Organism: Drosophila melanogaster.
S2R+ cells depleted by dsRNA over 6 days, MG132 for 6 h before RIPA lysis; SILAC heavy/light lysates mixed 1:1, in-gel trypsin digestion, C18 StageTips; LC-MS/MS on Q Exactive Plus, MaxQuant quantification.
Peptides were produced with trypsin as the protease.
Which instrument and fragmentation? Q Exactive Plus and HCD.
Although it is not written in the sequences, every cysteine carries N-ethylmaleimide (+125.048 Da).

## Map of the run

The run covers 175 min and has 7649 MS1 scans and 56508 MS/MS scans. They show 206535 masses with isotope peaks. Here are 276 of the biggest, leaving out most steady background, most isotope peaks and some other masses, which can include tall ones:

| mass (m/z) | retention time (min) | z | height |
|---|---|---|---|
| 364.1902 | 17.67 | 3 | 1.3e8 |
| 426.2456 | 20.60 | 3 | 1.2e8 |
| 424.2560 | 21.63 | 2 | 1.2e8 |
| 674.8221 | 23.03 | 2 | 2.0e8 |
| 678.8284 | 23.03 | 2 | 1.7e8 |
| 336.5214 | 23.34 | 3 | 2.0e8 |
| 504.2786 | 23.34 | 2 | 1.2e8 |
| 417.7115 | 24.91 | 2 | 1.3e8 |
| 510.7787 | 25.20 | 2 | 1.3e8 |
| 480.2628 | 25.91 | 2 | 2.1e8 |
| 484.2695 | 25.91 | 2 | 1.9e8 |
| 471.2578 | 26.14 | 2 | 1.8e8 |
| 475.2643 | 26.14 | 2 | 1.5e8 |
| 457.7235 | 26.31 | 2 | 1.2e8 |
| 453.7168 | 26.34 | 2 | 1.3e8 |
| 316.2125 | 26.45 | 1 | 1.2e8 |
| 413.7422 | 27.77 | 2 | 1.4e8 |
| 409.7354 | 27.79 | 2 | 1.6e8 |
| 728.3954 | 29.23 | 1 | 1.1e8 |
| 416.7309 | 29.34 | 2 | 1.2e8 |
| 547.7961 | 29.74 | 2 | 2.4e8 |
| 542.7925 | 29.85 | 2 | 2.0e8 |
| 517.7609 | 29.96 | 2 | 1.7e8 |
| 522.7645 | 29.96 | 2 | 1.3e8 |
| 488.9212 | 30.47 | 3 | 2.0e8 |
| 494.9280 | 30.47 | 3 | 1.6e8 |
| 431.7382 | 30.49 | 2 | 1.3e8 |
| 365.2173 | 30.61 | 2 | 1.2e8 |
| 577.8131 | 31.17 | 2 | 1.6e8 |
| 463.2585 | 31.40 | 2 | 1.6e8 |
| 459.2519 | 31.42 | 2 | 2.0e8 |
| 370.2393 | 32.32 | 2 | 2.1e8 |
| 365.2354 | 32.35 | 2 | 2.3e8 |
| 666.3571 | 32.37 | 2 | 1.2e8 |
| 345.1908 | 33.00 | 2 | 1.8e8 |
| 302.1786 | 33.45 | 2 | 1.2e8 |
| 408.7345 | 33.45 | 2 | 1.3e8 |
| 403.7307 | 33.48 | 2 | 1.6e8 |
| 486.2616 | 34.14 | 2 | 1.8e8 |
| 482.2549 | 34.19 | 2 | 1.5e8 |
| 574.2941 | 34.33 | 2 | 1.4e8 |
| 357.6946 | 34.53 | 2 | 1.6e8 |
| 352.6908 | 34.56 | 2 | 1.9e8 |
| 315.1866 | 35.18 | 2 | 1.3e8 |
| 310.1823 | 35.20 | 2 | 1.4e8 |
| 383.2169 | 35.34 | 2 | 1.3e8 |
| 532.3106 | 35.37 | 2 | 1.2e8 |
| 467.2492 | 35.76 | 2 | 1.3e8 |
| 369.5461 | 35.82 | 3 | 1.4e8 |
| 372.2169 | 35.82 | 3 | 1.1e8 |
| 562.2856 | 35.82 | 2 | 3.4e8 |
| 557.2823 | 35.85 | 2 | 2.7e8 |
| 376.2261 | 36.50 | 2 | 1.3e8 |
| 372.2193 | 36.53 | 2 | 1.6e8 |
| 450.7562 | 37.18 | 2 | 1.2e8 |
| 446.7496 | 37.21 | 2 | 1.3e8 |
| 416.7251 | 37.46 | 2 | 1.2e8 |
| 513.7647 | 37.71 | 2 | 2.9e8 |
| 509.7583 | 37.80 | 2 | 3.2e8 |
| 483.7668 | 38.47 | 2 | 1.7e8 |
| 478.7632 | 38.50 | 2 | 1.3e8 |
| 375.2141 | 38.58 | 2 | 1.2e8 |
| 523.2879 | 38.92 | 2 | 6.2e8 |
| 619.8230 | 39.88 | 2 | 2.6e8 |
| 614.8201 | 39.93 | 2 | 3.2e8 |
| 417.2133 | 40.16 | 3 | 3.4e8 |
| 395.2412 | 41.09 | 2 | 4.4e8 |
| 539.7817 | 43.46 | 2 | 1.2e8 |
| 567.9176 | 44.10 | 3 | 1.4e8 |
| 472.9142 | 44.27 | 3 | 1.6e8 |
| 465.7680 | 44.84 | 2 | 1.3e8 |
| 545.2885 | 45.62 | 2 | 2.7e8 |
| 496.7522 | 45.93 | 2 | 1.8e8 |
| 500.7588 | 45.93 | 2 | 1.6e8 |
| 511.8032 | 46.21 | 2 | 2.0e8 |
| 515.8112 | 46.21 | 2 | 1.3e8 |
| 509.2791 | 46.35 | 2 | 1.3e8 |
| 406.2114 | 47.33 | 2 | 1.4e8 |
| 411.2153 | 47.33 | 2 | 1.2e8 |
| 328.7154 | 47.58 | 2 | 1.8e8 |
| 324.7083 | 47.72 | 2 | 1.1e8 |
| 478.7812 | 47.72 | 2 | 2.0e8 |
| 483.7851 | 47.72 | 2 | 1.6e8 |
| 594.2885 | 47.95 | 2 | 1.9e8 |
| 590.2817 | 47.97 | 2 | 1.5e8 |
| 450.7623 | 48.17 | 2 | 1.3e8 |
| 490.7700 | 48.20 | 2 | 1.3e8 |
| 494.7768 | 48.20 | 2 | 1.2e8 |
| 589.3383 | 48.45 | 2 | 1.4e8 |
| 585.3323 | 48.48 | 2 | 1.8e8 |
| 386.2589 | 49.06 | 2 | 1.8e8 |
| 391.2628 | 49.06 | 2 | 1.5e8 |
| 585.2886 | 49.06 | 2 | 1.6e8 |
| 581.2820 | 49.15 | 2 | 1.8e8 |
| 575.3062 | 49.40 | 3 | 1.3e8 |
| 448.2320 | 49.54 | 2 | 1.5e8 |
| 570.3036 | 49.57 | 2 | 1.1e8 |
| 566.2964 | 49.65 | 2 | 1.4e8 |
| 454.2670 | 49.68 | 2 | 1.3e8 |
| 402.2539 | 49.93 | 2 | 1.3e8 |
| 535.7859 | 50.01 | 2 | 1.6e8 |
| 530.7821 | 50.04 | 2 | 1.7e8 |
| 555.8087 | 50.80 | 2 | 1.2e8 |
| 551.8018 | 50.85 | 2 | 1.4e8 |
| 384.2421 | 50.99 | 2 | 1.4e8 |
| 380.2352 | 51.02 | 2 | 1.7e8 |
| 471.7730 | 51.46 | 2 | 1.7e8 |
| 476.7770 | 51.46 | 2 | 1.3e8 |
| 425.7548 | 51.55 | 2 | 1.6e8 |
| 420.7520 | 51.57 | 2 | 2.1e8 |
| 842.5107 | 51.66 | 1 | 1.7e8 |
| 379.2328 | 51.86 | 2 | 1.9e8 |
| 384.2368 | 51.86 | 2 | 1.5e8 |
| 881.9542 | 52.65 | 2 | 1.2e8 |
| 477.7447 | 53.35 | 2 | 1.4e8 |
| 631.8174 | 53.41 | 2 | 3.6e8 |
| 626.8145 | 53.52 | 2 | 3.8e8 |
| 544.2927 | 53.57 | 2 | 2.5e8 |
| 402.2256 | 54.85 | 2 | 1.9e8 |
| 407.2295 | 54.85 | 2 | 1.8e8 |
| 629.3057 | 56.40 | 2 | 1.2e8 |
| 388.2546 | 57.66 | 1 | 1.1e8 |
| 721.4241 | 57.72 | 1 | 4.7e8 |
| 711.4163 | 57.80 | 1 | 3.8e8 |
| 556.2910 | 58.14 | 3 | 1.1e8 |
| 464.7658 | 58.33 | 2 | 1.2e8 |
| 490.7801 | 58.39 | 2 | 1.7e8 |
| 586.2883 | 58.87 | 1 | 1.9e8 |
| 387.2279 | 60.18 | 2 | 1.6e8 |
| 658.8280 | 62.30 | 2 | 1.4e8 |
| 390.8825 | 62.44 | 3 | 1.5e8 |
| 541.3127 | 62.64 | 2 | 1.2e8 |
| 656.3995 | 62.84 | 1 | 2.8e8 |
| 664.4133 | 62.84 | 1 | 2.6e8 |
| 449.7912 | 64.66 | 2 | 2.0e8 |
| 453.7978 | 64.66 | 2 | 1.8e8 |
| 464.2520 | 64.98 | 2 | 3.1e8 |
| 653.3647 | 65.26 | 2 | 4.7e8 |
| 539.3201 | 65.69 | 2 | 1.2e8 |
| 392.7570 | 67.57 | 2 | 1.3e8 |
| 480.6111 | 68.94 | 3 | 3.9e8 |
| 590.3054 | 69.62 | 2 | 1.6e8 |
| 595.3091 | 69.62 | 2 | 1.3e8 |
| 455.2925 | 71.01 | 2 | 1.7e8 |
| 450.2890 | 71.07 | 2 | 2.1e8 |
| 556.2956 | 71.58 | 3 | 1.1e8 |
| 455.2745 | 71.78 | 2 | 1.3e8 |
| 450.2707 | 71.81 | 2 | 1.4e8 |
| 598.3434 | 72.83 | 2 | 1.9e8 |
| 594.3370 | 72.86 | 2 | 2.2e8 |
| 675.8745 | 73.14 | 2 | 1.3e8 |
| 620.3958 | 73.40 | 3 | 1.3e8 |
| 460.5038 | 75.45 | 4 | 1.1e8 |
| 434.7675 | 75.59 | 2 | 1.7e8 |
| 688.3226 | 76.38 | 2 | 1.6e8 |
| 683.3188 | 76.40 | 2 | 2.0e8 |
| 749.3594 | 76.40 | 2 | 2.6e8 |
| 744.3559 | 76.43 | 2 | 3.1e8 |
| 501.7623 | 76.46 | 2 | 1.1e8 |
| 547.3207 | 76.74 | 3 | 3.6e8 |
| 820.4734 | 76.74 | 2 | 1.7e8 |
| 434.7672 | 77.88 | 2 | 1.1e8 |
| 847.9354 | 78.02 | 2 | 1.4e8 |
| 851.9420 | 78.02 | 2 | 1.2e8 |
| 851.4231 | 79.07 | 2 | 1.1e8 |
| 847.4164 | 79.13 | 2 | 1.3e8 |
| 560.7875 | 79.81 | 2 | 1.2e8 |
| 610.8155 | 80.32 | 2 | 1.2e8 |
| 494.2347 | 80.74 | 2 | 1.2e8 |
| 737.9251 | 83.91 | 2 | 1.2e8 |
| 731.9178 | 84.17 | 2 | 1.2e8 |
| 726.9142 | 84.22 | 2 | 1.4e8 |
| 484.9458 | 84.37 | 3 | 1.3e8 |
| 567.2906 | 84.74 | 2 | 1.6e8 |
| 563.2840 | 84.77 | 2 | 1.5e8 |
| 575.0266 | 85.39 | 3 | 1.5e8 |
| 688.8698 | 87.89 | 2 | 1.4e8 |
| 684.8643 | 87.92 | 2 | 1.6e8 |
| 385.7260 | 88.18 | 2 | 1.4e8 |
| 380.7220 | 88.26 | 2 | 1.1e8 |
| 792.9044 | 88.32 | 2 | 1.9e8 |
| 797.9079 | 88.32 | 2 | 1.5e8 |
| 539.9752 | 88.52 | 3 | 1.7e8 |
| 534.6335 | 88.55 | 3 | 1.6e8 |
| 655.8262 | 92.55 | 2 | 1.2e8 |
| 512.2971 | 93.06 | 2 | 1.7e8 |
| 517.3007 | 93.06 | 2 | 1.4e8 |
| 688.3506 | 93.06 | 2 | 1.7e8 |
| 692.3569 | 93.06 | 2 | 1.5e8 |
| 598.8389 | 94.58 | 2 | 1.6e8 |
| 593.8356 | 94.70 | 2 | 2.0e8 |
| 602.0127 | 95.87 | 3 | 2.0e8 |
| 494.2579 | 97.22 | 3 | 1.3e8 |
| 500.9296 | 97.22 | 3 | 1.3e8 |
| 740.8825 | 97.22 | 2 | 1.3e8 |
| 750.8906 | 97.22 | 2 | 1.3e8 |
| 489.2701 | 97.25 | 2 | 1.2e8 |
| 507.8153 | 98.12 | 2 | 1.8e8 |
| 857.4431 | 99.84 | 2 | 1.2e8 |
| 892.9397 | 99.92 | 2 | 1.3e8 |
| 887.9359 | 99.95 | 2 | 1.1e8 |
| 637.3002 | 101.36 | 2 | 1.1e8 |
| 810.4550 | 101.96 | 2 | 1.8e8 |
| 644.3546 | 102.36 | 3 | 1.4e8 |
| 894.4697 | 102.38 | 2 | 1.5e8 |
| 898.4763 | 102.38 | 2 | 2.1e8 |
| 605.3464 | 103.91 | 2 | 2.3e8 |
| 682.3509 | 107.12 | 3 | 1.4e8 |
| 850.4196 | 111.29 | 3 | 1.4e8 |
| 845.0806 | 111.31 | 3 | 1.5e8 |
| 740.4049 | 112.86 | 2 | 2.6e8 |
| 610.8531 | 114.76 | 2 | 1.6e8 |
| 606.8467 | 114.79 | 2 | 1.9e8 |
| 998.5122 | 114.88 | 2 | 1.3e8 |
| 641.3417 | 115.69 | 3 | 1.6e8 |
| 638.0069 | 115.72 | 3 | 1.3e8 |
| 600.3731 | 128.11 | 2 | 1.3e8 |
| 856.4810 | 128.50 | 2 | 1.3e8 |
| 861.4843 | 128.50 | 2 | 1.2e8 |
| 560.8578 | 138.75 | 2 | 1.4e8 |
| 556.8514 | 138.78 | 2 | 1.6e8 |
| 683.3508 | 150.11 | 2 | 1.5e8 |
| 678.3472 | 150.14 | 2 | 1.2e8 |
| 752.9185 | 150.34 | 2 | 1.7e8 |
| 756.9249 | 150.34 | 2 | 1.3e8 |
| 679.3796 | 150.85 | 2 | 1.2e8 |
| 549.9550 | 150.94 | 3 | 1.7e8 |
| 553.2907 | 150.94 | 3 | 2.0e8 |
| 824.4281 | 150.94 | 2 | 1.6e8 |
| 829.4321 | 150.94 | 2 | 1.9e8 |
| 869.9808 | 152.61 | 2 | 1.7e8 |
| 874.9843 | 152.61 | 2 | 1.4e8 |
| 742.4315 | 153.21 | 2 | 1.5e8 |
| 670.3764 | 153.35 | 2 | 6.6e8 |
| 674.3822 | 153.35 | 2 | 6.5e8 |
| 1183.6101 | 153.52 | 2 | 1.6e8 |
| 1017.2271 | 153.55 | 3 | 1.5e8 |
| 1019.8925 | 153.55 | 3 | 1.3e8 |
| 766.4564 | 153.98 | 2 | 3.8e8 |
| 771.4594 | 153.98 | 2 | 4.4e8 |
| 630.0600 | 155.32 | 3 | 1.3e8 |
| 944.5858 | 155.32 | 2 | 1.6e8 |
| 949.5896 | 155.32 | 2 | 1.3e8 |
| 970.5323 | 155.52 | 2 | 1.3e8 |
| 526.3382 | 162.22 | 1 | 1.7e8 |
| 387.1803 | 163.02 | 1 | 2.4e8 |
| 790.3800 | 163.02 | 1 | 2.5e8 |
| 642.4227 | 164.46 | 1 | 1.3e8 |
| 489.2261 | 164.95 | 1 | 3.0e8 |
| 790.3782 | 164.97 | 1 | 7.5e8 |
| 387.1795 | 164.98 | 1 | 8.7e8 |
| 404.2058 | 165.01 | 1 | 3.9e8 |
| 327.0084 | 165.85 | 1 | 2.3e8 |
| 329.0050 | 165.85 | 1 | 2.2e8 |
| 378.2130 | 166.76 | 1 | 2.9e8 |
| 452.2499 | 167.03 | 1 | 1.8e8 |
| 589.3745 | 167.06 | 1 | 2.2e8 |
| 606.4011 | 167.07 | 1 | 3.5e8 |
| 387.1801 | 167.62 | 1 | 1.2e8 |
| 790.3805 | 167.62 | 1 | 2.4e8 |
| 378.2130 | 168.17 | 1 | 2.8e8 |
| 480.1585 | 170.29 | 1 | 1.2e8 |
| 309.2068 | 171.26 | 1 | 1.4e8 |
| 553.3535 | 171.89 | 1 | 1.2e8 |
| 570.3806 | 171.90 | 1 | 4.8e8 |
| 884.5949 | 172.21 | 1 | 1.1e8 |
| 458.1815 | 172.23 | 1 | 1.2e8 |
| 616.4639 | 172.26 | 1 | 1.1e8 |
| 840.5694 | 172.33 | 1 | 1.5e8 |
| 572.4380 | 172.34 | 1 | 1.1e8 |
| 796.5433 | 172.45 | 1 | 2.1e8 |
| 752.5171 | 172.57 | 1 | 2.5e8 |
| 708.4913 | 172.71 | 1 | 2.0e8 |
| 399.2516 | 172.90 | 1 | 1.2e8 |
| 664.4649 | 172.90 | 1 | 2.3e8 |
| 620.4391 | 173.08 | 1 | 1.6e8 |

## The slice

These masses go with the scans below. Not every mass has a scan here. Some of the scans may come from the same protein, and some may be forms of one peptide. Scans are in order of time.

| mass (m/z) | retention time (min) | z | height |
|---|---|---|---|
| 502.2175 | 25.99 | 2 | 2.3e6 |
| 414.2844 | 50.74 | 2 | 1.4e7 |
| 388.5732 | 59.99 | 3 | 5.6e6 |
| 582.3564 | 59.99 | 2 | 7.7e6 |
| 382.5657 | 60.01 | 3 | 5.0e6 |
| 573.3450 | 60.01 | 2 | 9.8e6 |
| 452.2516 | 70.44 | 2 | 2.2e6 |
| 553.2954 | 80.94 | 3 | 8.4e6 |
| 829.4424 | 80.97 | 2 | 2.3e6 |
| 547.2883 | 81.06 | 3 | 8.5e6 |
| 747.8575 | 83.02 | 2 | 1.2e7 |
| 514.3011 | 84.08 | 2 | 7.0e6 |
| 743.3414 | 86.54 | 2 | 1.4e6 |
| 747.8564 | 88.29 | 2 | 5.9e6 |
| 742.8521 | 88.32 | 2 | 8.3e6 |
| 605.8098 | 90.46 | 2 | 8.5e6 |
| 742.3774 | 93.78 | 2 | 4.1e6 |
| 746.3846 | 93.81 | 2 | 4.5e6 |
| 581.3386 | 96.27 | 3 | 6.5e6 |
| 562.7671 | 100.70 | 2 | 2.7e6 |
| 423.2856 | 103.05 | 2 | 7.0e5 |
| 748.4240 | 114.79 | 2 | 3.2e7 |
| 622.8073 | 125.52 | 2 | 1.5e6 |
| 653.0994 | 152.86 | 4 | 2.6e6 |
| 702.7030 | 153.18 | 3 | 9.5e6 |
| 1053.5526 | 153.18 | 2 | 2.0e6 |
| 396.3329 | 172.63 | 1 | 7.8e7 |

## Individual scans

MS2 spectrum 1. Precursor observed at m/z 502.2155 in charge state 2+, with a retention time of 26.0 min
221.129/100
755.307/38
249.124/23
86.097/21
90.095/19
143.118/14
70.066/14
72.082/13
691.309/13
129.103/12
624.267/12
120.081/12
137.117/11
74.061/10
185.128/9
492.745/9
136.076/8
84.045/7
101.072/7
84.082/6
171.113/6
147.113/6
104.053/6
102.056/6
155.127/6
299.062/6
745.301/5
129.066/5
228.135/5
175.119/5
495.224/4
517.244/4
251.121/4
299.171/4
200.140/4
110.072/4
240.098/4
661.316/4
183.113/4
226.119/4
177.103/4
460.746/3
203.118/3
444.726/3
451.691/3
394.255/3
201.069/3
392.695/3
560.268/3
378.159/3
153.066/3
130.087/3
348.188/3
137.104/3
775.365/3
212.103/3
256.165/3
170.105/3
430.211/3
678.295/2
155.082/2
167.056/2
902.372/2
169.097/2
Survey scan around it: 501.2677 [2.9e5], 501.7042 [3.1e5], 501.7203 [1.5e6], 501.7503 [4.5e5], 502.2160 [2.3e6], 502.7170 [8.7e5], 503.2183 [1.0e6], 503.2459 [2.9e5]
ID: TFMEM(ox)NSK, probability 99%
Assignments: 221.13 [a2], 755.31 [y6], 249.12 [b2], 691.31 [y6-CH4SO], 129.10 [y1-H2O], 624.27 [y5], 120.08 [Imm-F], 74.06 [a1], 84.05 [Imm-E-H2O], 84.08 [Imm-K-NH3], 147.11 [y1], 104.05 [Imm-M], 102.06 [Imm-E], 495.22 [y4], 451.69 [y7(2+)], 560.27 [y5-CH4SO], 378.16 [y6(2+)], 130.09 [y1-NH3], 348.19 [y3], 902.37 [y7]

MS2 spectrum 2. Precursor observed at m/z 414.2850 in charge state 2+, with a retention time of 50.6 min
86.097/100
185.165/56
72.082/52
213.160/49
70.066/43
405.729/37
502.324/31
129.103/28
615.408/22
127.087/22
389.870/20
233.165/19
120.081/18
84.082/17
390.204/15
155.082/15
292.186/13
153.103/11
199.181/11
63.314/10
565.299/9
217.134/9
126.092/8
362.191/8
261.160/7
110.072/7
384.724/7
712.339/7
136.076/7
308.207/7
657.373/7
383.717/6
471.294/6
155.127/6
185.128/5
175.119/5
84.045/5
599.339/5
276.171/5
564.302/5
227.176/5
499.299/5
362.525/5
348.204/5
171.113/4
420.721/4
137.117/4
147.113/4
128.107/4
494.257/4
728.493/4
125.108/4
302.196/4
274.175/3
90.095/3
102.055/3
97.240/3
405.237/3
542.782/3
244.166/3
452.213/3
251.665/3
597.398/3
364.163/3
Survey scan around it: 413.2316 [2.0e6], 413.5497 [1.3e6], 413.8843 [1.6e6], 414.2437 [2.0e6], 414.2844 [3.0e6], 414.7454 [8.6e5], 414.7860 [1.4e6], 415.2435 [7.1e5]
ID: VLLPLHK(+8), probability 98%
Assignments: 86.10 [Imm-L/I], 185.17 [a2], 72.08 [Imm-V], 213.16 [b2], 70.07 [Imm-P], 502.32 [y4], 615.41 [y5], 292.19 [y2], 199.18 [internal LL-CO], 110.07 [Imm-H], 308.21 [y5(2+)], 155.13 [y1], 227.18 [internal LL], 348.20 [internal PLH], 137.12 [y1-H2O], 728.49 [y6], 274.18 [y2-H2O], 251.67 [y4(2+)]

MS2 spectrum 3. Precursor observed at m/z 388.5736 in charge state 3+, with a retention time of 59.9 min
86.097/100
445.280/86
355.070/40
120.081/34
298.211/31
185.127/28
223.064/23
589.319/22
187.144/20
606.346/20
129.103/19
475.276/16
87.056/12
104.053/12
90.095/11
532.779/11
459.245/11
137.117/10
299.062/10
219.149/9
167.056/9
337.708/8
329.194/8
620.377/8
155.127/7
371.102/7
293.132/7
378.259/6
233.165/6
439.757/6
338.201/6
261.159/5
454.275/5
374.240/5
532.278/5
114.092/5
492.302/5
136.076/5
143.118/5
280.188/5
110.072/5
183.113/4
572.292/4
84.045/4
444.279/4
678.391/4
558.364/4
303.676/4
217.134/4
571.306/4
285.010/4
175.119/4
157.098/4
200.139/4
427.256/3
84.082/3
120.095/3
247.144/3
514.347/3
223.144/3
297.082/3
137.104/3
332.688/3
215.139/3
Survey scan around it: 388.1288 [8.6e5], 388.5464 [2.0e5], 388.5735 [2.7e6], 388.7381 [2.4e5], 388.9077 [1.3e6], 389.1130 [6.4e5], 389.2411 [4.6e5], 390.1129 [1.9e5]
ID: K(+8)QINNIFLR(+10), probability 99%
Assignments: 86.10 [Imm-L/I], 445.28 [y3], 120.08 [Imm-F], 298.21 [y2], 185.13 [y1], 589.32 [b5-NH3], 606.35 [b5], 475.28 [b4-NH3], 87.06 [Imm-N], 378.26 [b3], 233.17 [internal IF-CO], 261.16 [internal IF], 492.30 [b4], 84.05 [Imm-Q-NH3], 558.36 [y4], 303.68 [b5(2+)], 223.14 [y3(2+)]

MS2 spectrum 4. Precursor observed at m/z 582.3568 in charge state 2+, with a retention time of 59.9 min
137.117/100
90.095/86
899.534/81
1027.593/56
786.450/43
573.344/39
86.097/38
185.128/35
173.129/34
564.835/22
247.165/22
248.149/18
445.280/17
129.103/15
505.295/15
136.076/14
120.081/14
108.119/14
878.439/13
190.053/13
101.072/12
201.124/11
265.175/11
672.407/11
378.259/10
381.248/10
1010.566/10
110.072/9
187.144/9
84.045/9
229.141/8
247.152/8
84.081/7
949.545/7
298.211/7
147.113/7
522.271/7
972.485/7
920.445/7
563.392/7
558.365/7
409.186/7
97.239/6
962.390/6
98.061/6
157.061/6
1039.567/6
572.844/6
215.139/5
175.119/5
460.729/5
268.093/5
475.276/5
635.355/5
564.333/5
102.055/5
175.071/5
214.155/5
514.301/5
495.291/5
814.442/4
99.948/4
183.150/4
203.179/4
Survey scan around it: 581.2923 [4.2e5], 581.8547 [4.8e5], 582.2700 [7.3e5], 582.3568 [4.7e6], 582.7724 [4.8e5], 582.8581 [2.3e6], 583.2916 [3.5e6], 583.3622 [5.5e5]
The same neutral mass as scan 3, in a different charge state and at about the same time. Recurring here: scan 3's b3, y1, y2, y3 and y4.
ID: K(+8)QINNIFLR(+10), probability 99%
Assignments: 899.53 [y7], 1027.59 [y8], 786.45 [y6], 573.34 [p-H2O(2+)], 86.10 [Imm-L/I], 185.13 [y1], 247.17 [b2-H2O], 248.15 [b2-NH3], 445.28 [y3], 120.08 [Imm-F], 101.07 [Imm-Q], 265.18 [b2], 672.41 [y5], 378.26 [b3], 1010.57 [y8-NH3], 84.05 [Imm-Q-NH3], 298.21 [y2], 558.37 [y4], 475.28 [b4-NH3], 514.30 [y8(2+)]

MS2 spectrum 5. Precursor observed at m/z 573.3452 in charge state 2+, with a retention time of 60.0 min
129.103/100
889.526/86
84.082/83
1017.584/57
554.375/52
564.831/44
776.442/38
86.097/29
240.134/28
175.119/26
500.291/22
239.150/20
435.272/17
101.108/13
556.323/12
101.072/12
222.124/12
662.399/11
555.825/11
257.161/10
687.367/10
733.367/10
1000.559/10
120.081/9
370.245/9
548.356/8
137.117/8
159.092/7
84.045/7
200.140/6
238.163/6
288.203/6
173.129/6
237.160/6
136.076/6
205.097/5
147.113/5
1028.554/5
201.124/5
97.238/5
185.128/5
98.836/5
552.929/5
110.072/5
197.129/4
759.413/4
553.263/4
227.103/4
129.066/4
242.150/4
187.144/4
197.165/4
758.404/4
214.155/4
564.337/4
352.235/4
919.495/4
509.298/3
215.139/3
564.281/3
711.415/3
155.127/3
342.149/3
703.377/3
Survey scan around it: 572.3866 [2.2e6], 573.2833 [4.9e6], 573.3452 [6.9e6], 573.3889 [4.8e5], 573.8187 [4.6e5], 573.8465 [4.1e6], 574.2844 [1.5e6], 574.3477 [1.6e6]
ID: KQINNIFLR, probability 99%
Assignments: 889.53 [y7], 84.08 [Imm-K-NH3], 1017.58 [y8], 564.83 [p-NH3(2+)], 776.44 [y6], 86.10 [Imm-L/I], 240.13 [b2-NH3], 175.12 [y1], 239.15 [b2-H2O], 435.27 [y3], 101.11 [a1], 101.07 [Imm-Q], 662.40 [y5], 257.16 [b2], 1000.56 [y8-NH3], 120.08 [Imm-F], 370.25 [b3], 548.36 [y4], 84.05 [Imm-Q-NH3], 288.20 [y2], 759.41 [y6-NH3], 242.15 [internal QI], 214.16 [internal QI-CO], 564.34 [p-H2O(2+)], 352.24 [b3-H2O], 509.30 [y8(2+)], 711.42 [b6]

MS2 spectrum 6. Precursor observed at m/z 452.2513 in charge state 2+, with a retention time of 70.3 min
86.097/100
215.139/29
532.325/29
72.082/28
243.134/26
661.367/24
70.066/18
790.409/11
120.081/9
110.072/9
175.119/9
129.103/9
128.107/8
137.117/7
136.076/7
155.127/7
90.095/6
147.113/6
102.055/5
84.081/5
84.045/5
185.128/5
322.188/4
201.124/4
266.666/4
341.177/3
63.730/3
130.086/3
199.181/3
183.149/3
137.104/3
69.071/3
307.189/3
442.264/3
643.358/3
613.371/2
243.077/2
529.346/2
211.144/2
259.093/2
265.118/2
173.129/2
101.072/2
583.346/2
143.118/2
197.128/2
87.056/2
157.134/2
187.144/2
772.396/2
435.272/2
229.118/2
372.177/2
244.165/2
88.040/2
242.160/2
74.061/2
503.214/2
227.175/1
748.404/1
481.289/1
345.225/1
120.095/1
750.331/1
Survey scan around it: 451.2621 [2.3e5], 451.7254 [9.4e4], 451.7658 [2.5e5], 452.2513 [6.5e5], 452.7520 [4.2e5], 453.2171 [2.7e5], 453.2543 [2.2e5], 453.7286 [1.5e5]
ID: IQ(deam)EPLFR, probability 99%
Assignments: 86.10 [Imm-L/I], 215.14 [a2], 532.33 [y4], 243.13 [b2], 661.37 [y5], 70.07 [Imm-P], 790.41 [y6], 120.08 [Imm-F], 175.12 [y1], 102.06 [Imm-E], 84.05 [Imm-E-H2O], 322.19 [y2], 266.67 [y4(2+)], 183.15 [internal PL-CO], 643.36 [y5-H2O], 211.14 [internal PL], 259.09 [internal Q(deam)E], 772.40 [y6-H2O], 435.27 [y3], 372.18 [b3]

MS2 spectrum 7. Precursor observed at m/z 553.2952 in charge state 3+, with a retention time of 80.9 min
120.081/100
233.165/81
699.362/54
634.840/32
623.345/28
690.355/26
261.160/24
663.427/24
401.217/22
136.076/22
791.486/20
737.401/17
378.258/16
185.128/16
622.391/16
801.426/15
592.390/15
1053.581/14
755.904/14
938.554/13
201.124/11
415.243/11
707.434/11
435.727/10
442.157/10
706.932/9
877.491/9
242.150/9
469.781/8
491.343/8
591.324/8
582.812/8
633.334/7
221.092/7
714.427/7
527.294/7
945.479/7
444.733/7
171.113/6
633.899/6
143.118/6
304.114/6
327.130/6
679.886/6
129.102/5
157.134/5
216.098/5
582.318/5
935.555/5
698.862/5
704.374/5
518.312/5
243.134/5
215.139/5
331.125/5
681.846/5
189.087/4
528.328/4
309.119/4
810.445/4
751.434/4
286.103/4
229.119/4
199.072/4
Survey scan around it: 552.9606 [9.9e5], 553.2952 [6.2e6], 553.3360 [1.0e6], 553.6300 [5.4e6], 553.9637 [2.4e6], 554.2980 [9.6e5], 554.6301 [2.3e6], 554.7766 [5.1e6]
ID: FLESQDFQATIGK(+8)R(+10), probability 99%
Assignments: 120.08 [Imm-F], 233.17 [a2], 699.36 [y12(2+)], 634.84 [y11(2+)], 690.36 [y12-H2O(2+)], 261.16 [b2], 663.43 [y6], 791.49 [y7], 378.26 [y3], 185.13 [y1], 592.39 [y5], 1053.58 [y9], 755.90 [y13(2+)], 938.55 [y8], 469.78 [y8(2+)], 491.34 [y4], 591.32 [y10(2+)], 582.81 [y10-NH3(2+)], 527.29 [y9(2+)], 171.11 [internal IG], 143.12 [internal IG-CO], 216.10 [internal SQ], 582.32 [y10-H2O(2+)], 243.13 [internal LE], 215.14 [internal TI], 331.13 [internal SQD]

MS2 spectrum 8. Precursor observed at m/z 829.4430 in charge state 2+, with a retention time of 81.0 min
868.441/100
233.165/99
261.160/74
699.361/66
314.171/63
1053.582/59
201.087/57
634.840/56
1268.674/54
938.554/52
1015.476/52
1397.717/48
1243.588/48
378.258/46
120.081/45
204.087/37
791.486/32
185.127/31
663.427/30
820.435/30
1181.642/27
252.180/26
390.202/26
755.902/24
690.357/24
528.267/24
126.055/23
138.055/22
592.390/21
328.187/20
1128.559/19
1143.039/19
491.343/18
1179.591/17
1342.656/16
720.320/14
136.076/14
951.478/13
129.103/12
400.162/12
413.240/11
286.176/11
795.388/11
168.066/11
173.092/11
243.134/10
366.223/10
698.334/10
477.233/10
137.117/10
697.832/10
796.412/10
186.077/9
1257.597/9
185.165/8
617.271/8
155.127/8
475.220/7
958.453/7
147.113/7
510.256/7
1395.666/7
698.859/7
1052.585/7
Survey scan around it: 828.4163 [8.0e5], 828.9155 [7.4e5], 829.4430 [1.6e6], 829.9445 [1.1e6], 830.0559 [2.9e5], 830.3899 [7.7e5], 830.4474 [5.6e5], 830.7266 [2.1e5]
The same neutral mass as scan 7, in a different charge state and at about the same time. Recurring here: scan 7's y5, y6, y7, y8, y9, y11(2+), y12(2+) and y13(2+).
ID: FLESQDFQATIGK(+8)R(+10), probability 99%
Assignments: 233.17 [a2], 261.16 [b2], 699.36 [y12(2+)], 1053.58 [y9], 634.84 [y11(2+)], 1268.67 [y11], 938.55 [y8], 1397.72 [y12], 378.26 [y3], 120.08 [Imm-F], 791.49 [y7], 185.13 [y1], 663.43 [y6], 820.44 [p-H2O(2+)], 1181.64 [y10], 390.20 [b3], 755.90 [y13(2+)], 690.36 [y12-H2O(2+)], 592.39 [y5], 491.34 [y4], 720.32 [b6], 286.18 [internal ATI], 173.09 [internal AT], 243.13 [internal LE], 477.23 [b4]

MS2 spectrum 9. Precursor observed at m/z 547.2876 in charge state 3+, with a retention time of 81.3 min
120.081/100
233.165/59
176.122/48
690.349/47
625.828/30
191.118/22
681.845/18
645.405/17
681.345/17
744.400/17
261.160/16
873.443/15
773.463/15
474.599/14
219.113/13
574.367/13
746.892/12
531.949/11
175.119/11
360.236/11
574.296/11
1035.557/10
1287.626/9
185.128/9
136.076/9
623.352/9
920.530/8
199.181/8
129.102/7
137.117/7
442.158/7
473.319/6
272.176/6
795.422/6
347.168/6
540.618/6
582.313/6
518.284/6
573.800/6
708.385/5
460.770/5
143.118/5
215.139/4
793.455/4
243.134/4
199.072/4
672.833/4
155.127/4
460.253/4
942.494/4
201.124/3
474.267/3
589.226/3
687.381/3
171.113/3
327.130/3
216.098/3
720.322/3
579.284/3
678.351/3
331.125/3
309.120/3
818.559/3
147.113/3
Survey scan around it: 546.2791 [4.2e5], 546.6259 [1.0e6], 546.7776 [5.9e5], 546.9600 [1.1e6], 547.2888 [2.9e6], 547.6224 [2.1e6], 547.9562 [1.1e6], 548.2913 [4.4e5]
Compared with scan 7, this peptide measures about 18.02 Da lighter. Shared peaks include scan 7's b2. Shifted by that mass: that scan's y3 to 360.24, y4 to 473.32, y5 to 574.37, y6 to 645.41, y7 to 773.46.
ID: FLESQDFQATIGKR, probability 99%
Assignments: 120.08 [Imm-F], 233.17 [a2], 690.35 [y12(2+)], 625.83 [y11(2+)], 681.85 [y12-H2O(2+) iso1], 645.41 [y6], 681.35 [y12-H2O(2+)], 261.16 [b2], 773.46 [y7], 574.37 [y5], 746.89 [y13(2+)], 175.12 [y1], 360.24 [y3], 1035.56 [y9], 920.53 [y8], 473.32 [y4], 582.31 [y10(2+)], 518.28 [y9(2+)], 573.80 [y10-NH3(2+)], 460.77 [y8(2+)], 143.12 [internal IG-CO], 215.14 [internal TI], 243.13 [internal LE], 171.11 [internal IG], 216.10 [internal SQ], 720.32 [b6], 331.13 [internal SQD]

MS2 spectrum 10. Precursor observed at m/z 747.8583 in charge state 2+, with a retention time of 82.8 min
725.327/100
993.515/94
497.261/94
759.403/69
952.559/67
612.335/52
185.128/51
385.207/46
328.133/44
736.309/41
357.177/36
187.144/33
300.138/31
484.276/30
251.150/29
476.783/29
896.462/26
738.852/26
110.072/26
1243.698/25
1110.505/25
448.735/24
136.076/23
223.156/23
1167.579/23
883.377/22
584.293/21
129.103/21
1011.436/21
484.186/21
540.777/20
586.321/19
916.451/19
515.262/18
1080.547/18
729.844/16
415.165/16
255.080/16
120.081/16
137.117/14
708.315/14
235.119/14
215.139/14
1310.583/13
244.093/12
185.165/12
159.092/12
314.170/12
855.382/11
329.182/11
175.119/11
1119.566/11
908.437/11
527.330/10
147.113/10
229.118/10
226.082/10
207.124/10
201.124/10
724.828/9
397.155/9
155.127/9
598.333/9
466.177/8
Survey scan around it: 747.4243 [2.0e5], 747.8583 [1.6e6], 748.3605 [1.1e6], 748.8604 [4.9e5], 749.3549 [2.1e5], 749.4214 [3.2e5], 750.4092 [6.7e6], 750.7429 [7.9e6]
ID: CVSSPHFQVAER(+10), probability 99%
Assignments: 993.52 [y8], 497.26 [y8(2+)], 759.40 [y6], 612.34 [y5], 185.13 [y1], 385.21 [y3], 328.13 [b2], 736.31 [b6], 300.14 [a2], 484.28 [y4], 896.46 [y7], 738.85 [p-H2O(2+)], 110.07 [Imm-H], 1110.51 [b9], 448.74 [y7(2+)], 1167.58 [y10], 883.38 [b7], 584.29 [y10(2+)], 1011.44 [b8], 484.19 [b4-H2O], 540.78 [y9(2+)], 1080.55 [y9], 415.17 [b3], 120.08 [Imm-F], 708.32 [a6], 235.12 [internal PH], 1310.58 [b11], 314.17 [y2], 855.38 [a7], 207.12 [internal PH-CO], 397.16 [b3-H2O]

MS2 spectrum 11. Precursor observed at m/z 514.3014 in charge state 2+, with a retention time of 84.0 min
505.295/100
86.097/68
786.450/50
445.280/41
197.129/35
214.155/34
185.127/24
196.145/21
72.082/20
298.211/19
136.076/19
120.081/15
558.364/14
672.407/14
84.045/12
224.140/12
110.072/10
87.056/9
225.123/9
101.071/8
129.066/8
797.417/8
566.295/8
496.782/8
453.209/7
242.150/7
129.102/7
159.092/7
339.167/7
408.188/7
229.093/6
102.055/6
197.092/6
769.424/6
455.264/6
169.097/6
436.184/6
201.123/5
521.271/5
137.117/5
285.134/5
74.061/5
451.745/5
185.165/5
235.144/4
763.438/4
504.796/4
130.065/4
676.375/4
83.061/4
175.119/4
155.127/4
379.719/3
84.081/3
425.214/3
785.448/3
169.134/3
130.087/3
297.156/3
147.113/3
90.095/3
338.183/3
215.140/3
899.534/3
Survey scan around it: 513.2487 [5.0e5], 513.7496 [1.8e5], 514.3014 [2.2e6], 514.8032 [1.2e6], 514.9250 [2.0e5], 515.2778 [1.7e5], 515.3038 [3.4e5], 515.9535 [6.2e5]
Compared with scan 3, the neutral mass is about 136.11 Da lighter. Recurring here: scan 3's y1, y2, y3 and y4. Shifted by that mass: that scan's b3 to 242.15 (b2 here).
ID: QINNIFLR(+10), probability 99%
Assignments: 505.30 [p-H2O(2+)], 86.10 [Imm-L/I], 786.45 [y6], 445.28 [y3], 214.16 [a2], 185.13 [y1], 298.21 [y2], 120.08 [Imm-F], 558.36 [y4], 672.41 [y5], 84.05 [Imm-Q-NH3], 224.14 [b2-H2O], 87.06 [Imm-N], 225.12 [b2-NH3], 101.07 [a1], 566.30 [b5-NH3], 453.21 [b4-NH3], 242.15 [b2], 339.17 [b3-NH3], 229.09 [internal NN], 769.42 [y6-NH3], 455.26 [internal INNI], 338.18 [b3-H2O], 899.53 [y7]

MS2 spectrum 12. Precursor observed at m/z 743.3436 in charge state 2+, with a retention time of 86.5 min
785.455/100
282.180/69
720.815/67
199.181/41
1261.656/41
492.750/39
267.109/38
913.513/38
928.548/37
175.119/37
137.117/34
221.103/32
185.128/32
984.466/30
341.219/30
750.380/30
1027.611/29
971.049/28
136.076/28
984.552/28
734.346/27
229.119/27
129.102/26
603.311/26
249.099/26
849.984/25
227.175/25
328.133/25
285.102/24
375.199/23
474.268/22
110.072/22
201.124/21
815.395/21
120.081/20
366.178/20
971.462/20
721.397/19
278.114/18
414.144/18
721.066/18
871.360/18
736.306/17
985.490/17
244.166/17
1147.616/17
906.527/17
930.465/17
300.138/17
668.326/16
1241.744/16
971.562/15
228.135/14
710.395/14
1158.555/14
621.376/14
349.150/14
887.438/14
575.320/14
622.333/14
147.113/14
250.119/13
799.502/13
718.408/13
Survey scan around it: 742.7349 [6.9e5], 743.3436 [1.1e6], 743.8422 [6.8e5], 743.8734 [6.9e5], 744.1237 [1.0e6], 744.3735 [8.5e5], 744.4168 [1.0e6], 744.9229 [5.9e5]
Relative to scan 10, this peptide measures about 9.03 Da lighter. Recurring here: that scan's b2 and b6. Moved by the same mass, divided by the ion's charge: that scan's y5 to 603.31, y6 to 750.38, y7 to 887.44, y8(2+) to 492.75, y10 to 1158.56.
ID: CVSSPHFQ(deam)VAER, probability 99%
Assignments: 492.75 [y8(2+)], 175.12 [y1], 750.38 [y6], 734.35 [p-H2O(2+)], 603.31 [y5], 328.13 [b2], 375.20 [y3], 474.27 [y4], 110.07 [Imm-H], 120.08 [Imm-F], 736.31 [b6], 300.14 [a2], 1158.56 [y10], 887.44 [y7]

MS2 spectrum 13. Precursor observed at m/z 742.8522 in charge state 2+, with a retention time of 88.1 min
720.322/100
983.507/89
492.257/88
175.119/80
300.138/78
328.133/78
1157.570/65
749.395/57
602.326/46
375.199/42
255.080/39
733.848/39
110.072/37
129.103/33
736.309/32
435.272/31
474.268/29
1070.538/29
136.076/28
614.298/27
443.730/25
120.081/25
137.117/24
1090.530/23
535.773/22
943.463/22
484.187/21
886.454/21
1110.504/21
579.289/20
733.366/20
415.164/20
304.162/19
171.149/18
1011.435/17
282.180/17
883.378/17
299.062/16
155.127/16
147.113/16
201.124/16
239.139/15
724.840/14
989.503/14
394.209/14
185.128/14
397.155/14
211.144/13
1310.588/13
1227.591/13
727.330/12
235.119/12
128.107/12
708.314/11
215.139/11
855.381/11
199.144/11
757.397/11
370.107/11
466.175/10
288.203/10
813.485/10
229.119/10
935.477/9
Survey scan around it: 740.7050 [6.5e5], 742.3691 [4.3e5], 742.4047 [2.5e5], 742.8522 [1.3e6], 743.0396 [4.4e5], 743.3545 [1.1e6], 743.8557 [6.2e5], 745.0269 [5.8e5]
Compared with scan 12, the neutral mass is about 0.98 Da lighter. Shared peaks include that scan's b2, b6, y1, y3 and y4. Shifted by that mass, divided by the ion's charge: that scan's y5 to 602.33, y6 to 749.40, y7 to 886.45, y8(2+) to 492.26, y10 to 1157.57.
ID: CVSSPHFQVAER, probability 99%
Assignments: 983.51 [y8], 492.26 [y8(2+)], 175.12 [y1], 300.14 [a2], 328.13 [b2], 1157.57 [y10], 749.40 [y6], 602.33 [y5], 375.20 [y3], 733.85 [p-H2O(2+)], 110.07 [Imm-H], 736.31 [b6], 474.27 [y4], 1070.54 [y9], 443.73 [y7(2+)], 120.08 [Imm-F], 535.77 [y9(2+)], 484.19 [b4-H2O], 886.45 [y7], 1110.50 [b9], 579.29 [y10(2+)], 415.16 [b3], 304.16 [y2], 1011.44 [b8], 883.38 [b7], 397.16 [b3-H2O], 1310.59 [b11], 235.12 [internal PH], 708.31 [a6], 855.38 [a7]

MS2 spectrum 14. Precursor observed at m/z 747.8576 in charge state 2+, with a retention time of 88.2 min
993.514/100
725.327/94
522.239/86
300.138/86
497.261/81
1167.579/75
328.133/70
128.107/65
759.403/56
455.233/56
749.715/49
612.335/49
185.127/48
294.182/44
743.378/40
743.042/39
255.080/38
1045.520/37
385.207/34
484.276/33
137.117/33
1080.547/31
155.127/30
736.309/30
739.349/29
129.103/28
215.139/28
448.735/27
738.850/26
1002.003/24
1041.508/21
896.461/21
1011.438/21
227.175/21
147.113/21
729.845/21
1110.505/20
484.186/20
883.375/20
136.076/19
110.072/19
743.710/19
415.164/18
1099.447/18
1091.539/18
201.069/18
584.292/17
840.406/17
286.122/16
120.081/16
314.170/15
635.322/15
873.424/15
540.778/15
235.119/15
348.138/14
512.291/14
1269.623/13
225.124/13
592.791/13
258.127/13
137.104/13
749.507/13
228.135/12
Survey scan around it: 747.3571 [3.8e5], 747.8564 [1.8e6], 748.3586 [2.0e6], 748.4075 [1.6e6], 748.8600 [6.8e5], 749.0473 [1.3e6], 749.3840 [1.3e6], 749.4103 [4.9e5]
The same precursor as scan 10, but 5 min later. Shared peaks include scan 10's y7, y7(2+), y8, y8(2+), y9, y9(2+), y10 and y10(2+).
ID: CVSSPHFQVAER(+10), probability 99%
Assignments: 993.51 [y8], 300.14 [a2], 497.26 [y8(2+)], 1167.58 [y10], 328.13 [b2], 759.40 [y6], 612.34 [y5], 185.13 [y1], 385.21 [y3], 484.28 [y4], 1080.55 [y9], 736.31 [b6], 739.35 [p-NH3(2+)], 448.74 [y7(2+)], 738.85 [p-H2O(2+)], 896.46 [y7], 1011.44 [b8], 1110.51 [b9], 484.19 [b4-H2O], 883.38 [b7], 110.07 [Imm-H], 415.16 [b3], 201.07 [a1], 584.29 [y10(2+)], 120.08 [Imm-F], 314.17 [y2], 540.78 [y9(2+)], 235.12 [internal PH], 228.14 [internal QV]

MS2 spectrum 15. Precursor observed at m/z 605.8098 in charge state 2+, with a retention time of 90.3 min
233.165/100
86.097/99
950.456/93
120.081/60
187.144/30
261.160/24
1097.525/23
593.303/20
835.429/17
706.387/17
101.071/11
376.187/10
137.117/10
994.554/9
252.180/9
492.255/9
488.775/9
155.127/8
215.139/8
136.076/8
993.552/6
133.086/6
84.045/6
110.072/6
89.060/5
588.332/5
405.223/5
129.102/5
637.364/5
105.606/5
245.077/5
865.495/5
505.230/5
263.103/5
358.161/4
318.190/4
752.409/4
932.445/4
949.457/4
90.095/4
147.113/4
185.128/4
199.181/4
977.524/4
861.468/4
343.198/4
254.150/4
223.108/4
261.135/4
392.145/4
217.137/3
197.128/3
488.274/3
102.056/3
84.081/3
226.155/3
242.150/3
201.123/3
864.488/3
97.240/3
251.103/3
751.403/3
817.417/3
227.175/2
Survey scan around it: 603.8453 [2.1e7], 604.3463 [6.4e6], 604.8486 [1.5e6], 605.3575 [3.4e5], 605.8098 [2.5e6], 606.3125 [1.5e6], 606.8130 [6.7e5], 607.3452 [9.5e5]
ID: LFDELTSSYK(+8), probability 99%
Assignments: 233.17 [a2], 86.10 [Imm-L/I], 950.46 [y8], 120.08 [Imm-F], 187.14 [internal LT-CO], 261.16 [b2], 1097.53 [y9], 593.30 [y5], 835.43 [y7], 706.39 [y6], 376.19 [b3], 137.12 [y1-H2O], 492.26 [y4], 155.13 [y1], 215.14 [internal LT], 136.08 [Imm-Y], 84.05 [Imm-E-H2O], 405.22 [y3], 245.08 [internal DE], 505.23 [b4], 263.10 [internal FD], 358.16 [internal DEL], 318.19 [y2], 932.45 [y8-H2O], 223.11 [internal SY-CO], 392.15 [internal FDE], 197.13 [internal LT-H2O], 102.06 [Imm-E], 251.10 [internal SY], 817.42 [y7-H2O]

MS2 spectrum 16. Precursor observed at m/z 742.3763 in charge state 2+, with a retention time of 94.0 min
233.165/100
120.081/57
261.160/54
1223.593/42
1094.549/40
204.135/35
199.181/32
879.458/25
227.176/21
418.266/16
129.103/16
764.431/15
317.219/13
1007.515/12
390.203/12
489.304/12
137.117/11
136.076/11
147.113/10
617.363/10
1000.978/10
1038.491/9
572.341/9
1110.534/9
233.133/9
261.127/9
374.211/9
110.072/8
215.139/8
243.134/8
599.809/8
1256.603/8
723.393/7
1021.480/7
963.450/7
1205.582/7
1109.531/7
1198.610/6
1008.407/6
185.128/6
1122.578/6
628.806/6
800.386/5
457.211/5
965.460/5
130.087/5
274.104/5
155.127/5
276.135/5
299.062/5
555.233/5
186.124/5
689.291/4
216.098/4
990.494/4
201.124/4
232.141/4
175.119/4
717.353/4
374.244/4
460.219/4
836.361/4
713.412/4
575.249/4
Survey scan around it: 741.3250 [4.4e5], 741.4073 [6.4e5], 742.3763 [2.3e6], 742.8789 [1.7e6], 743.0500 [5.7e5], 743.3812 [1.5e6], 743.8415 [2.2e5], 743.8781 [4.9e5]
Against scan 9, the neutral mass is about 156.10 Da lighter. Shared peaks include that scan's b2. Moved by the same mass: that scan's y3 to 204.14 (y2 here), y4 to 317.22 (y3 here), y5 to 418.27 (y4 here), y6 to 489.30 (y5 here), y7 to 617.36 (y6 here).
ID: FLESQDFQATIGK, probability 99%
Assignments: 233.17 [a2], 120.08 [Imm-F], 261.16 [b2], 1223.59 [y11], 1094.55 [y10], 204.14 [y2], 879.46 [y8], 418.27 [y4], 129.10 [y1-H2O], 764.43 [y7], 317.22 [y3], 1007.52 [y9], 390.20 [b3], 489.30 [y5], 147.11 [y1], 617.36 [y6], 215.14 [internal TI], 243.13 [internal LE], 1205.58 [y11-H2O], 130.09 [y1-NH3], 276.14 [internal FQ], 186.12 [y2-H2O], 216.10 [internal SQ], 990.49 [y9-NH3]

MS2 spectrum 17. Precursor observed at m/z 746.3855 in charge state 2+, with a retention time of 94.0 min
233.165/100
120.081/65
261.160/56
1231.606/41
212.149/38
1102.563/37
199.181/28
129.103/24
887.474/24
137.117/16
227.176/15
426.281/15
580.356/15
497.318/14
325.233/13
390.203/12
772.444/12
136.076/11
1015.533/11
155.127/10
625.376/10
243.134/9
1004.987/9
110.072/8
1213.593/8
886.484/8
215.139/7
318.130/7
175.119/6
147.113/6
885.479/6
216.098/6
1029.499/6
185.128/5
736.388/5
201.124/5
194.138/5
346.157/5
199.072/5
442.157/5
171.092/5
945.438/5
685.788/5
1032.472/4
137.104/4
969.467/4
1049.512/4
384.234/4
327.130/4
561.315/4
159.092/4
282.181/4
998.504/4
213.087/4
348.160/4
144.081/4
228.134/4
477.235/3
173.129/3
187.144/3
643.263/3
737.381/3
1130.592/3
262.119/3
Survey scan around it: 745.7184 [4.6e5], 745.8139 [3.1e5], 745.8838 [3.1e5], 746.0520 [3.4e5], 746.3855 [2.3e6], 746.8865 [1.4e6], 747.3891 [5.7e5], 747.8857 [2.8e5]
Compared with scan 16, the neutral mass is about 8.02 Da heavier. Recurring here: that scan's b2 and b3. Shifted by that mass: that scan's y1 to 155.13, y2 to 212.15, y3 to 325.23, y4 to 426.28, y5 to 497.32.
ID: FLESQDFQATIGK(+8), probability 99%
Assignments: 233.17 [a2], 120.08 [Imm-F], 261.16 [b2], 1231.61 [y11], 212.15 [y2], 1102.56 [y10], 887.47 [y8], 137.12 [y1-H2O], 426.28 [y4], 497.32 [y5], 325.23 [y3], 390.20 [b3], 772.44 [y7], 1015.53 [y9], 155.13 [y1], 625.38 [y6], 243.13 [internal LE], 1213.59 [y11-H2O], 215.14 [internal TI], 216.10 [internal SQ], 194.14 [y2-H2O], 998.50 [y9-NH3], 477.24 [b4], 187.14 [internal TI-CO], 737.38 [p-H2O(2+)]

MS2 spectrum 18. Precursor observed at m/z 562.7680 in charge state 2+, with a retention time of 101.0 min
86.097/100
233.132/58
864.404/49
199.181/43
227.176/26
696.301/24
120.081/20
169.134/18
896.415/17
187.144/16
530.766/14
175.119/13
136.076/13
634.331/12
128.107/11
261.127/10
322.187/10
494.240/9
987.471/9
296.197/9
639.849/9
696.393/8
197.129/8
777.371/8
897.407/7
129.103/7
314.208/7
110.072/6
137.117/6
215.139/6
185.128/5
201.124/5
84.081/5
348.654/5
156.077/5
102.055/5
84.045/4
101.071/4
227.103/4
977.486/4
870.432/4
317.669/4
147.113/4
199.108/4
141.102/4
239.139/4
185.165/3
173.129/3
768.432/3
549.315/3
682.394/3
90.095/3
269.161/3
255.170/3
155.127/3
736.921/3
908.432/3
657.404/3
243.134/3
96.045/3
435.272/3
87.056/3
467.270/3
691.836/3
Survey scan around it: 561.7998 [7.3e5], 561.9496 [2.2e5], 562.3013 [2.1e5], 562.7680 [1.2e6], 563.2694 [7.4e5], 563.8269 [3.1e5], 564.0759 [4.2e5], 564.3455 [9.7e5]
ID: M(ox)ISCNLFR, probability 99%
Assignments: 86.10 [Imm-L/I], 233.13 [a2], 864.40 [y6], 120.08 [Imm-F], 530.77 [p-CH4SO(2+)], 175.12 [y1], 261.13 [b2], 322.19 [y2], 197.13 [b2-CH4SO], 777.37 [y5], 201.12 [internal IS], 977.49 [y7], 173.13 [internal IS-CO], 549.32 [y4], 435.27 [y3], 87.06 [Imm-N]

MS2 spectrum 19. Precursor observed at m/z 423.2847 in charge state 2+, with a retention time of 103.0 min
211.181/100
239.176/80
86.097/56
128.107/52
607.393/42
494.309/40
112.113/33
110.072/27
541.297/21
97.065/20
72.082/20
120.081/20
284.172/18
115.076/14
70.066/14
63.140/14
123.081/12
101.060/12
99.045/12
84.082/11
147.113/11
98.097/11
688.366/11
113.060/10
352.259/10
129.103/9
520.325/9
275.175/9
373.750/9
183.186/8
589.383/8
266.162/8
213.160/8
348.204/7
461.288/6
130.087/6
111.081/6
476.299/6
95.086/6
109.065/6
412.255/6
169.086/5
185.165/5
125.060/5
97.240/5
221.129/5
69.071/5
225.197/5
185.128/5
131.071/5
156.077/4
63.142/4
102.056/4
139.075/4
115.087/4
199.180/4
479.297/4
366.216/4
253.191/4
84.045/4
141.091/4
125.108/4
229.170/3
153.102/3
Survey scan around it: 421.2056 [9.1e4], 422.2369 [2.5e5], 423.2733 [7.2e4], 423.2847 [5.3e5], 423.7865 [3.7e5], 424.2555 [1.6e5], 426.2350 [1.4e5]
ID: (+26)-VLLPLHK, probability 55%
Assignments: 211.18 [a2], 239.18 [b2], 86.10 [Imm-L/I], 607.39 [y5], 494.31 [y4], 110.07 [Imm-H], 72.08 [Imm-V], 284.17 [y2], 70.07 [Imm-P], 84.08 [Imm-K-NH3], 147.11 [y1], 98.10 [a1], 352.26 [b3], 129.10 [y1-H2O], 266.16 [y2-H2O], 348.20 [internal PLH], 461.29 [internal LPLH], 130.09 [y1-NH3], 476.30 [y4-H2O]

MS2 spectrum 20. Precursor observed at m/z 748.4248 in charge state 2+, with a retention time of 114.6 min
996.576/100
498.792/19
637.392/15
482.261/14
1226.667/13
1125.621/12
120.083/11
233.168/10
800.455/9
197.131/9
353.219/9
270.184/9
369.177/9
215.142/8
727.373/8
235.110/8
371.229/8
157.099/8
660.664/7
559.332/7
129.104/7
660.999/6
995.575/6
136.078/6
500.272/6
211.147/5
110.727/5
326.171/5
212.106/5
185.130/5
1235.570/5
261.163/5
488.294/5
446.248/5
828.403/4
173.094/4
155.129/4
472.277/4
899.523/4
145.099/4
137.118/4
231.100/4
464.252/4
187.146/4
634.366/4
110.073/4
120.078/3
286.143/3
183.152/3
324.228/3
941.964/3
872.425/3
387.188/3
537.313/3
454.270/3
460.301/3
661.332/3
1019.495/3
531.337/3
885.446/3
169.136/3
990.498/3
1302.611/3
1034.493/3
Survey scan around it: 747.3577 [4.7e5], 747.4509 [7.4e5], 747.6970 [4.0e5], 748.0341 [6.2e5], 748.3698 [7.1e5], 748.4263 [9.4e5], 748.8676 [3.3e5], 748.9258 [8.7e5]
ID: GVLTEPVYPEIIR(+10), probability 99%
Assignments: 996.58 [y8], 498.79 [y8(2+)], 637.39 [y5], 482.26 [b5-H2O], 1226.67 [y10], 1125.62 [y9], 800.46 [y6], 353.22 [b4-H2O], 270.18 [b3], 371.23 [b4], 157.10 [b2], 129.10 [a2], 136.08 [Imm-Y], 500.27 [b5], 326.17 [internal EPV], 185.13 [y1], 472.28 [a5], 899.52 [y7]

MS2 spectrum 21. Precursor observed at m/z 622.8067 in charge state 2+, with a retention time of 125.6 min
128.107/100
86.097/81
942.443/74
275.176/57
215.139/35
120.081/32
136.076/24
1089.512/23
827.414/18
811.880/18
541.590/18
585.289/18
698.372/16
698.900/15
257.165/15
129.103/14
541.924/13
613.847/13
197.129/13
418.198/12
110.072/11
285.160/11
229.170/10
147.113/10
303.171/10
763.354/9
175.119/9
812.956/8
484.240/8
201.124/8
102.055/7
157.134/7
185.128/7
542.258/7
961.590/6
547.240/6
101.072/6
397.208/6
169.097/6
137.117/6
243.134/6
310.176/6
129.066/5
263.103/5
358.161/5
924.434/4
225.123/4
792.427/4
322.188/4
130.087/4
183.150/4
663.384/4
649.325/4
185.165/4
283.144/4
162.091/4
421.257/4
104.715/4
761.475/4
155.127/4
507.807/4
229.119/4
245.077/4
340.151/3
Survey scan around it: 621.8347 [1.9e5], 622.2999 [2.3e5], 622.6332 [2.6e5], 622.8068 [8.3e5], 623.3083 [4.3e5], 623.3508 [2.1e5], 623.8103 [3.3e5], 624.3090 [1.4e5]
ID: (ac)-LFDELTSSYK, probability 75%
Assignments: 128.11 [a1], 86.10 [Imm-L/I], 942.44 [y8], 275.18 [a2], 215.14 [internal LT], 120.08 [Imm-F], 136.08 [Imm-Y], 1089.51 [y9], 827.41 [y7], 585.29 [y5], 698.37 [y6], 129.10 [y1-H2O], 197.13 [internal LT-H2O], 418.20 [b3], 285.16 [b2-H2O], 147.11 [y1], 303.17 [b2], 484.24 [y4], 102.06 [Imm-E], 547.24 [b4], 397.21 [y3], 243.13 [internal EL], 310.18 [y2], 263.10 [internal FD], 358.16 [internal DEL], 924.43 [y8-H2O], 225.12 [internal EL-H2O], 130.09 [y1-NH3], 245.08 [internal DE], 340.15 [internal DEL-H2O]

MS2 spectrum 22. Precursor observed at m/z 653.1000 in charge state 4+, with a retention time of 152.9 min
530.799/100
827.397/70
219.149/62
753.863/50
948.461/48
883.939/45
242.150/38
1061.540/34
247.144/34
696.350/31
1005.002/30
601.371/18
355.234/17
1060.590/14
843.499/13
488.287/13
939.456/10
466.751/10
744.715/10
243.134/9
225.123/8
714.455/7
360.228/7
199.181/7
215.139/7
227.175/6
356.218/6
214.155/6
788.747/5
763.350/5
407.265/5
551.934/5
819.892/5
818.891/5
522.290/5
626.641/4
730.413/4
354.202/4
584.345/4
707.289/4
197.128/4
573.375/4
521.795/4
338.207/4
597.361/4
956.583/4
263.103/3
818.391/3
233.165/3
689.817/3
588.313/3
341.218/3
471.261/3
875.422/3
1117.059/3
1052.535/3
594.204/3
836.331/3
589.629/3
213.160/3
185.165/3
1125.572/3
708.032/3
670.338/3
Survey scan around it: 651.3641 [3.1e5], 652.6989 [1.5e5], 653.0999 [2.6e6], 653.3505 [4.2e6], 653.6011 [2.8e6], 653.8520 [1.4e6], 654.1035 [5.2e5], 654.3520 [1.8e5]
ID: FVLQLLELFDSEDPRERDFLK, probability 99%
Assignments: 530.80 [y8(2+)], 827.40 [y13(2+)], 219.15 [a2], 753.86 [y12(2+)], 948.46 [y15(2+)], 883.94 [y14(2+)], 242.15 [internal LQ], 1061.54 [y17(2+)], 247.14 [b2], 696.35 [y11(2+)], 1005.00 [y16(2+)], 601.37 [b5], 355.23 [internal LQL], 1060.59 [y8], 843.50 [b7], 488.29 [b4], 939.46 [y15-H2O(2+)], 243.13 [internal LE], 225.12 [internal LE-H2O], 714.46 [b6], 360.23 [b3], 199.18 [internal LL-CO], 215.14 [internal LE-CO], 227.18 [internal LL], 356.22 [internal LLE], 214.16 [internal LQ-CO], 407.27 [y3], 551.93 [y13(3+)], 818.89 [y13-NH3(2+)], 522.29 [y4], 354.20 [y8(3+)], 584.35 [b5-NH3], 573.38 [a5], 521.80 [y8-H2O(2+)], 338.21 [internal LLE-H2O], 956.58 [b8], 263.10 [internal FD], 818.39 [y13-H2O(2+)], 588.31 [y9(2+)], 341.22 [internal VLQ], 471.26 [b4-NH3], 875.42 [y14-NH3(2+)], 1117.06 [y18-NH3(2+)], 1052.54 [y17-H2O(2+)], 589.63 [y14(3+)], 213.16 [internal VL], 185.17 [internal VL-CO], 1125.57 [y18(2+)], 708.03 [y17(3+)], 670.34 [y16(3+)]

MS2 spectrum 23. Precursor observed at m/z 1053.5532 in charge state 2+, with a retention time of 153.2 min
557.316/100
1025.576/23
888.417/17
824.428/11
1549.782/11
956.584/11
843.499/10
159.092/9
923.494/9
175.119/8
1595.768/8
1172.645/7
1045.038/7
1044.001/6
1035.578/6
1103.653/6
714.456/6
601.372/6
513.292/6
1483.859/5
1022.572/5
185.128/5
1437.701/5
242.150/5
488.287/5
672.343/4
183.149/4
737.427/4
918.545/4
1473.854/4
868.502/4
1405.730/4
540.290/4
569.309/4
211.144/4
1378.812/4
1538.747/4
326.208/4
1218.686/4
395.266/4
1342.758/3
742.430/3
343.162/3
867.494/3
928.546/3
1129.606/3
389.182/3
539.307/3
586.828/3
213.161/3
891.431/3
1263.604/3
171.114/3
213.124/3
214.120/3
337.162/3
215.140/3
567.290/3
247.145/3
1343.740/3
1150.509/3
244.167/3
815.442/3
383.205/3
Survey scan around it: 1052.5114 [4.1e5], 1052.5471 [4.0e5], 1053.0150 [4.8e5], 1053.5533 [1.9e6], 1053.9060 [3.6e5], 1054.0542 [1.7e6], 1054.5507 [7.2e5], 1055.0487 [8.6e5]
Against scan 22, the neutral mass is about 503.28 Da lighter. Shared peaks include scan 22's b2, b4, b5, b6, b7 and b8. Moved by the same mass: that scan's y8 to 557.32 (y4 here).
ID: FVLQLLELFDSEDPRER, probability 99%
Assignments: 557.32 [y4], 888.42 [y7], 1549.78 [b13], 956.58 [b8], 843.50 [b7], 175.12 [y1], 1045.04 [p-NH3(2+)], 1103.65 [b9], 714.46 [b6], 601.37 [b5], 242.15 [internal LQ], 488.29 [b4], 672.34 [y5], 540.29 [y4-NH3], 1218.69 [b10], 539.31 [y4-H2O], 213.16 [internal VL], 1263.60 [y10], 247.15 [b2], 1150.51 [y9], 383.21 [internal PRE]

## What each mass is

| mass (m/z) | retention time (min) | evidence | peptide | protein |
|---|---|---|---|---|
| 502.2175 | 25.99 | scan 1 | TFMEM(ox)NSK | wdb |
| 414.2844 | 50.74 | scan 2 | VLLPLHK(+8) | wdb |
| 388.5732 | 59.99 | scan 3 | K(+8)QINNIFLR(+10) | wdb |
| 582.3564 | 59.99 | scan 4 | K(+8)QINNIFLR(+10) | wdb |
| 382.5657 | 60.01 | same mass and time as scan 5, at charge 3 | KQINNIFLR | wdb |
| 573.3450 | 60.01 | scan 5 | KQINNIFLR | wdb |
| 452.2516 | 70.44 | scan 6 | IQ(deam)EPLFR | wdb |
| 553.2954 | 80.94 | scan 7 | FLESQDFQATIGK(+8)R(+10) | wdb |
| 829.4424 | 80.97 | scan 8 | FLESQDFQATIGK(+8)R(+10) | wdb |
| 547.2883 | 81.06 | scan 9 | FLESQDFQATIGKR | wdb |
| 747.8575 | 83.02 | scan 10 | CVSSPHFQVAER(+10) | wdb |
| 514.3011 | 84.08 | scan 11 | QINNIFLR(+10) | wdb |
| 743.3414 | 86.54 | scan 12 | CVSSPHFQ(deam)VAER | wdb |
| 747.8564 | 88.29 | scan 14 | CVSSPHFQVAER(+10) | wdb |
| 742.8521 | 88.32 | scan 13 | CVSSPHFQVAER | wdb |
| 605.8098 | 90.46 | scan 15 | LFDELTSSYK(+8) | wdb |
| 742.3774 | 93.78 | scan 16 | FLESQDFQATIGK | wdb |
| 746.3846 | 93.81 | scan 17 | FLESQDFQATIGK(+8) | wdb |
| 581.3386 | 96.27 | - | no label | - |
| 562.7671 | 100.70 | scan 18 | M(ox)ISCNLFR | wdb |
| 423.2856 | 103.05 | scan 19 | (+26)-VLLPLHK (uncertain) | wdb, if the peptide is right |
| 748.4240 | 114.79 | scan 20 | GVLTEPVYPEIIR(+10) | wdb |
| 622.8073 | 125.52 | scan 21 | (ac)-LFDELTSSYK (uncertain) | wdb, if the peptide is right |
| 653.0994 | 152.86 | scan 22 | FVLQLLELFDSEDPRERDFLK | wdb |
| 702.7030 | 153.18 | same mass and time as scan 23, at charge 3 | FVLQLLELFDSEDPRER | wdb |
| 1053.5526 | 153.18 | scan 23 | FVLQLLELFDSEDPRER | wdb |
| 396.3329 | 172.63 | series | likely a PEG-type polymer or detergent, in a series with steps of C2H4O | - |

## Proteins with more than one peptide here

- Scans 1, 2, 3, 4, 5, 6, 7, 8, 9, 10, 11, 12, 13, 14, 15, 16, 17, 18, 20, 22 and 23: 13 peptides of Widerborst, isoform H (wdb, A0A6F7R657). These scans cover residues 285-305, 341-354, 360-380, 399-407, 447-453, 520-526, 531-542 and 593-610 of its 709 residues. Scans 19 and 21 may belong here too.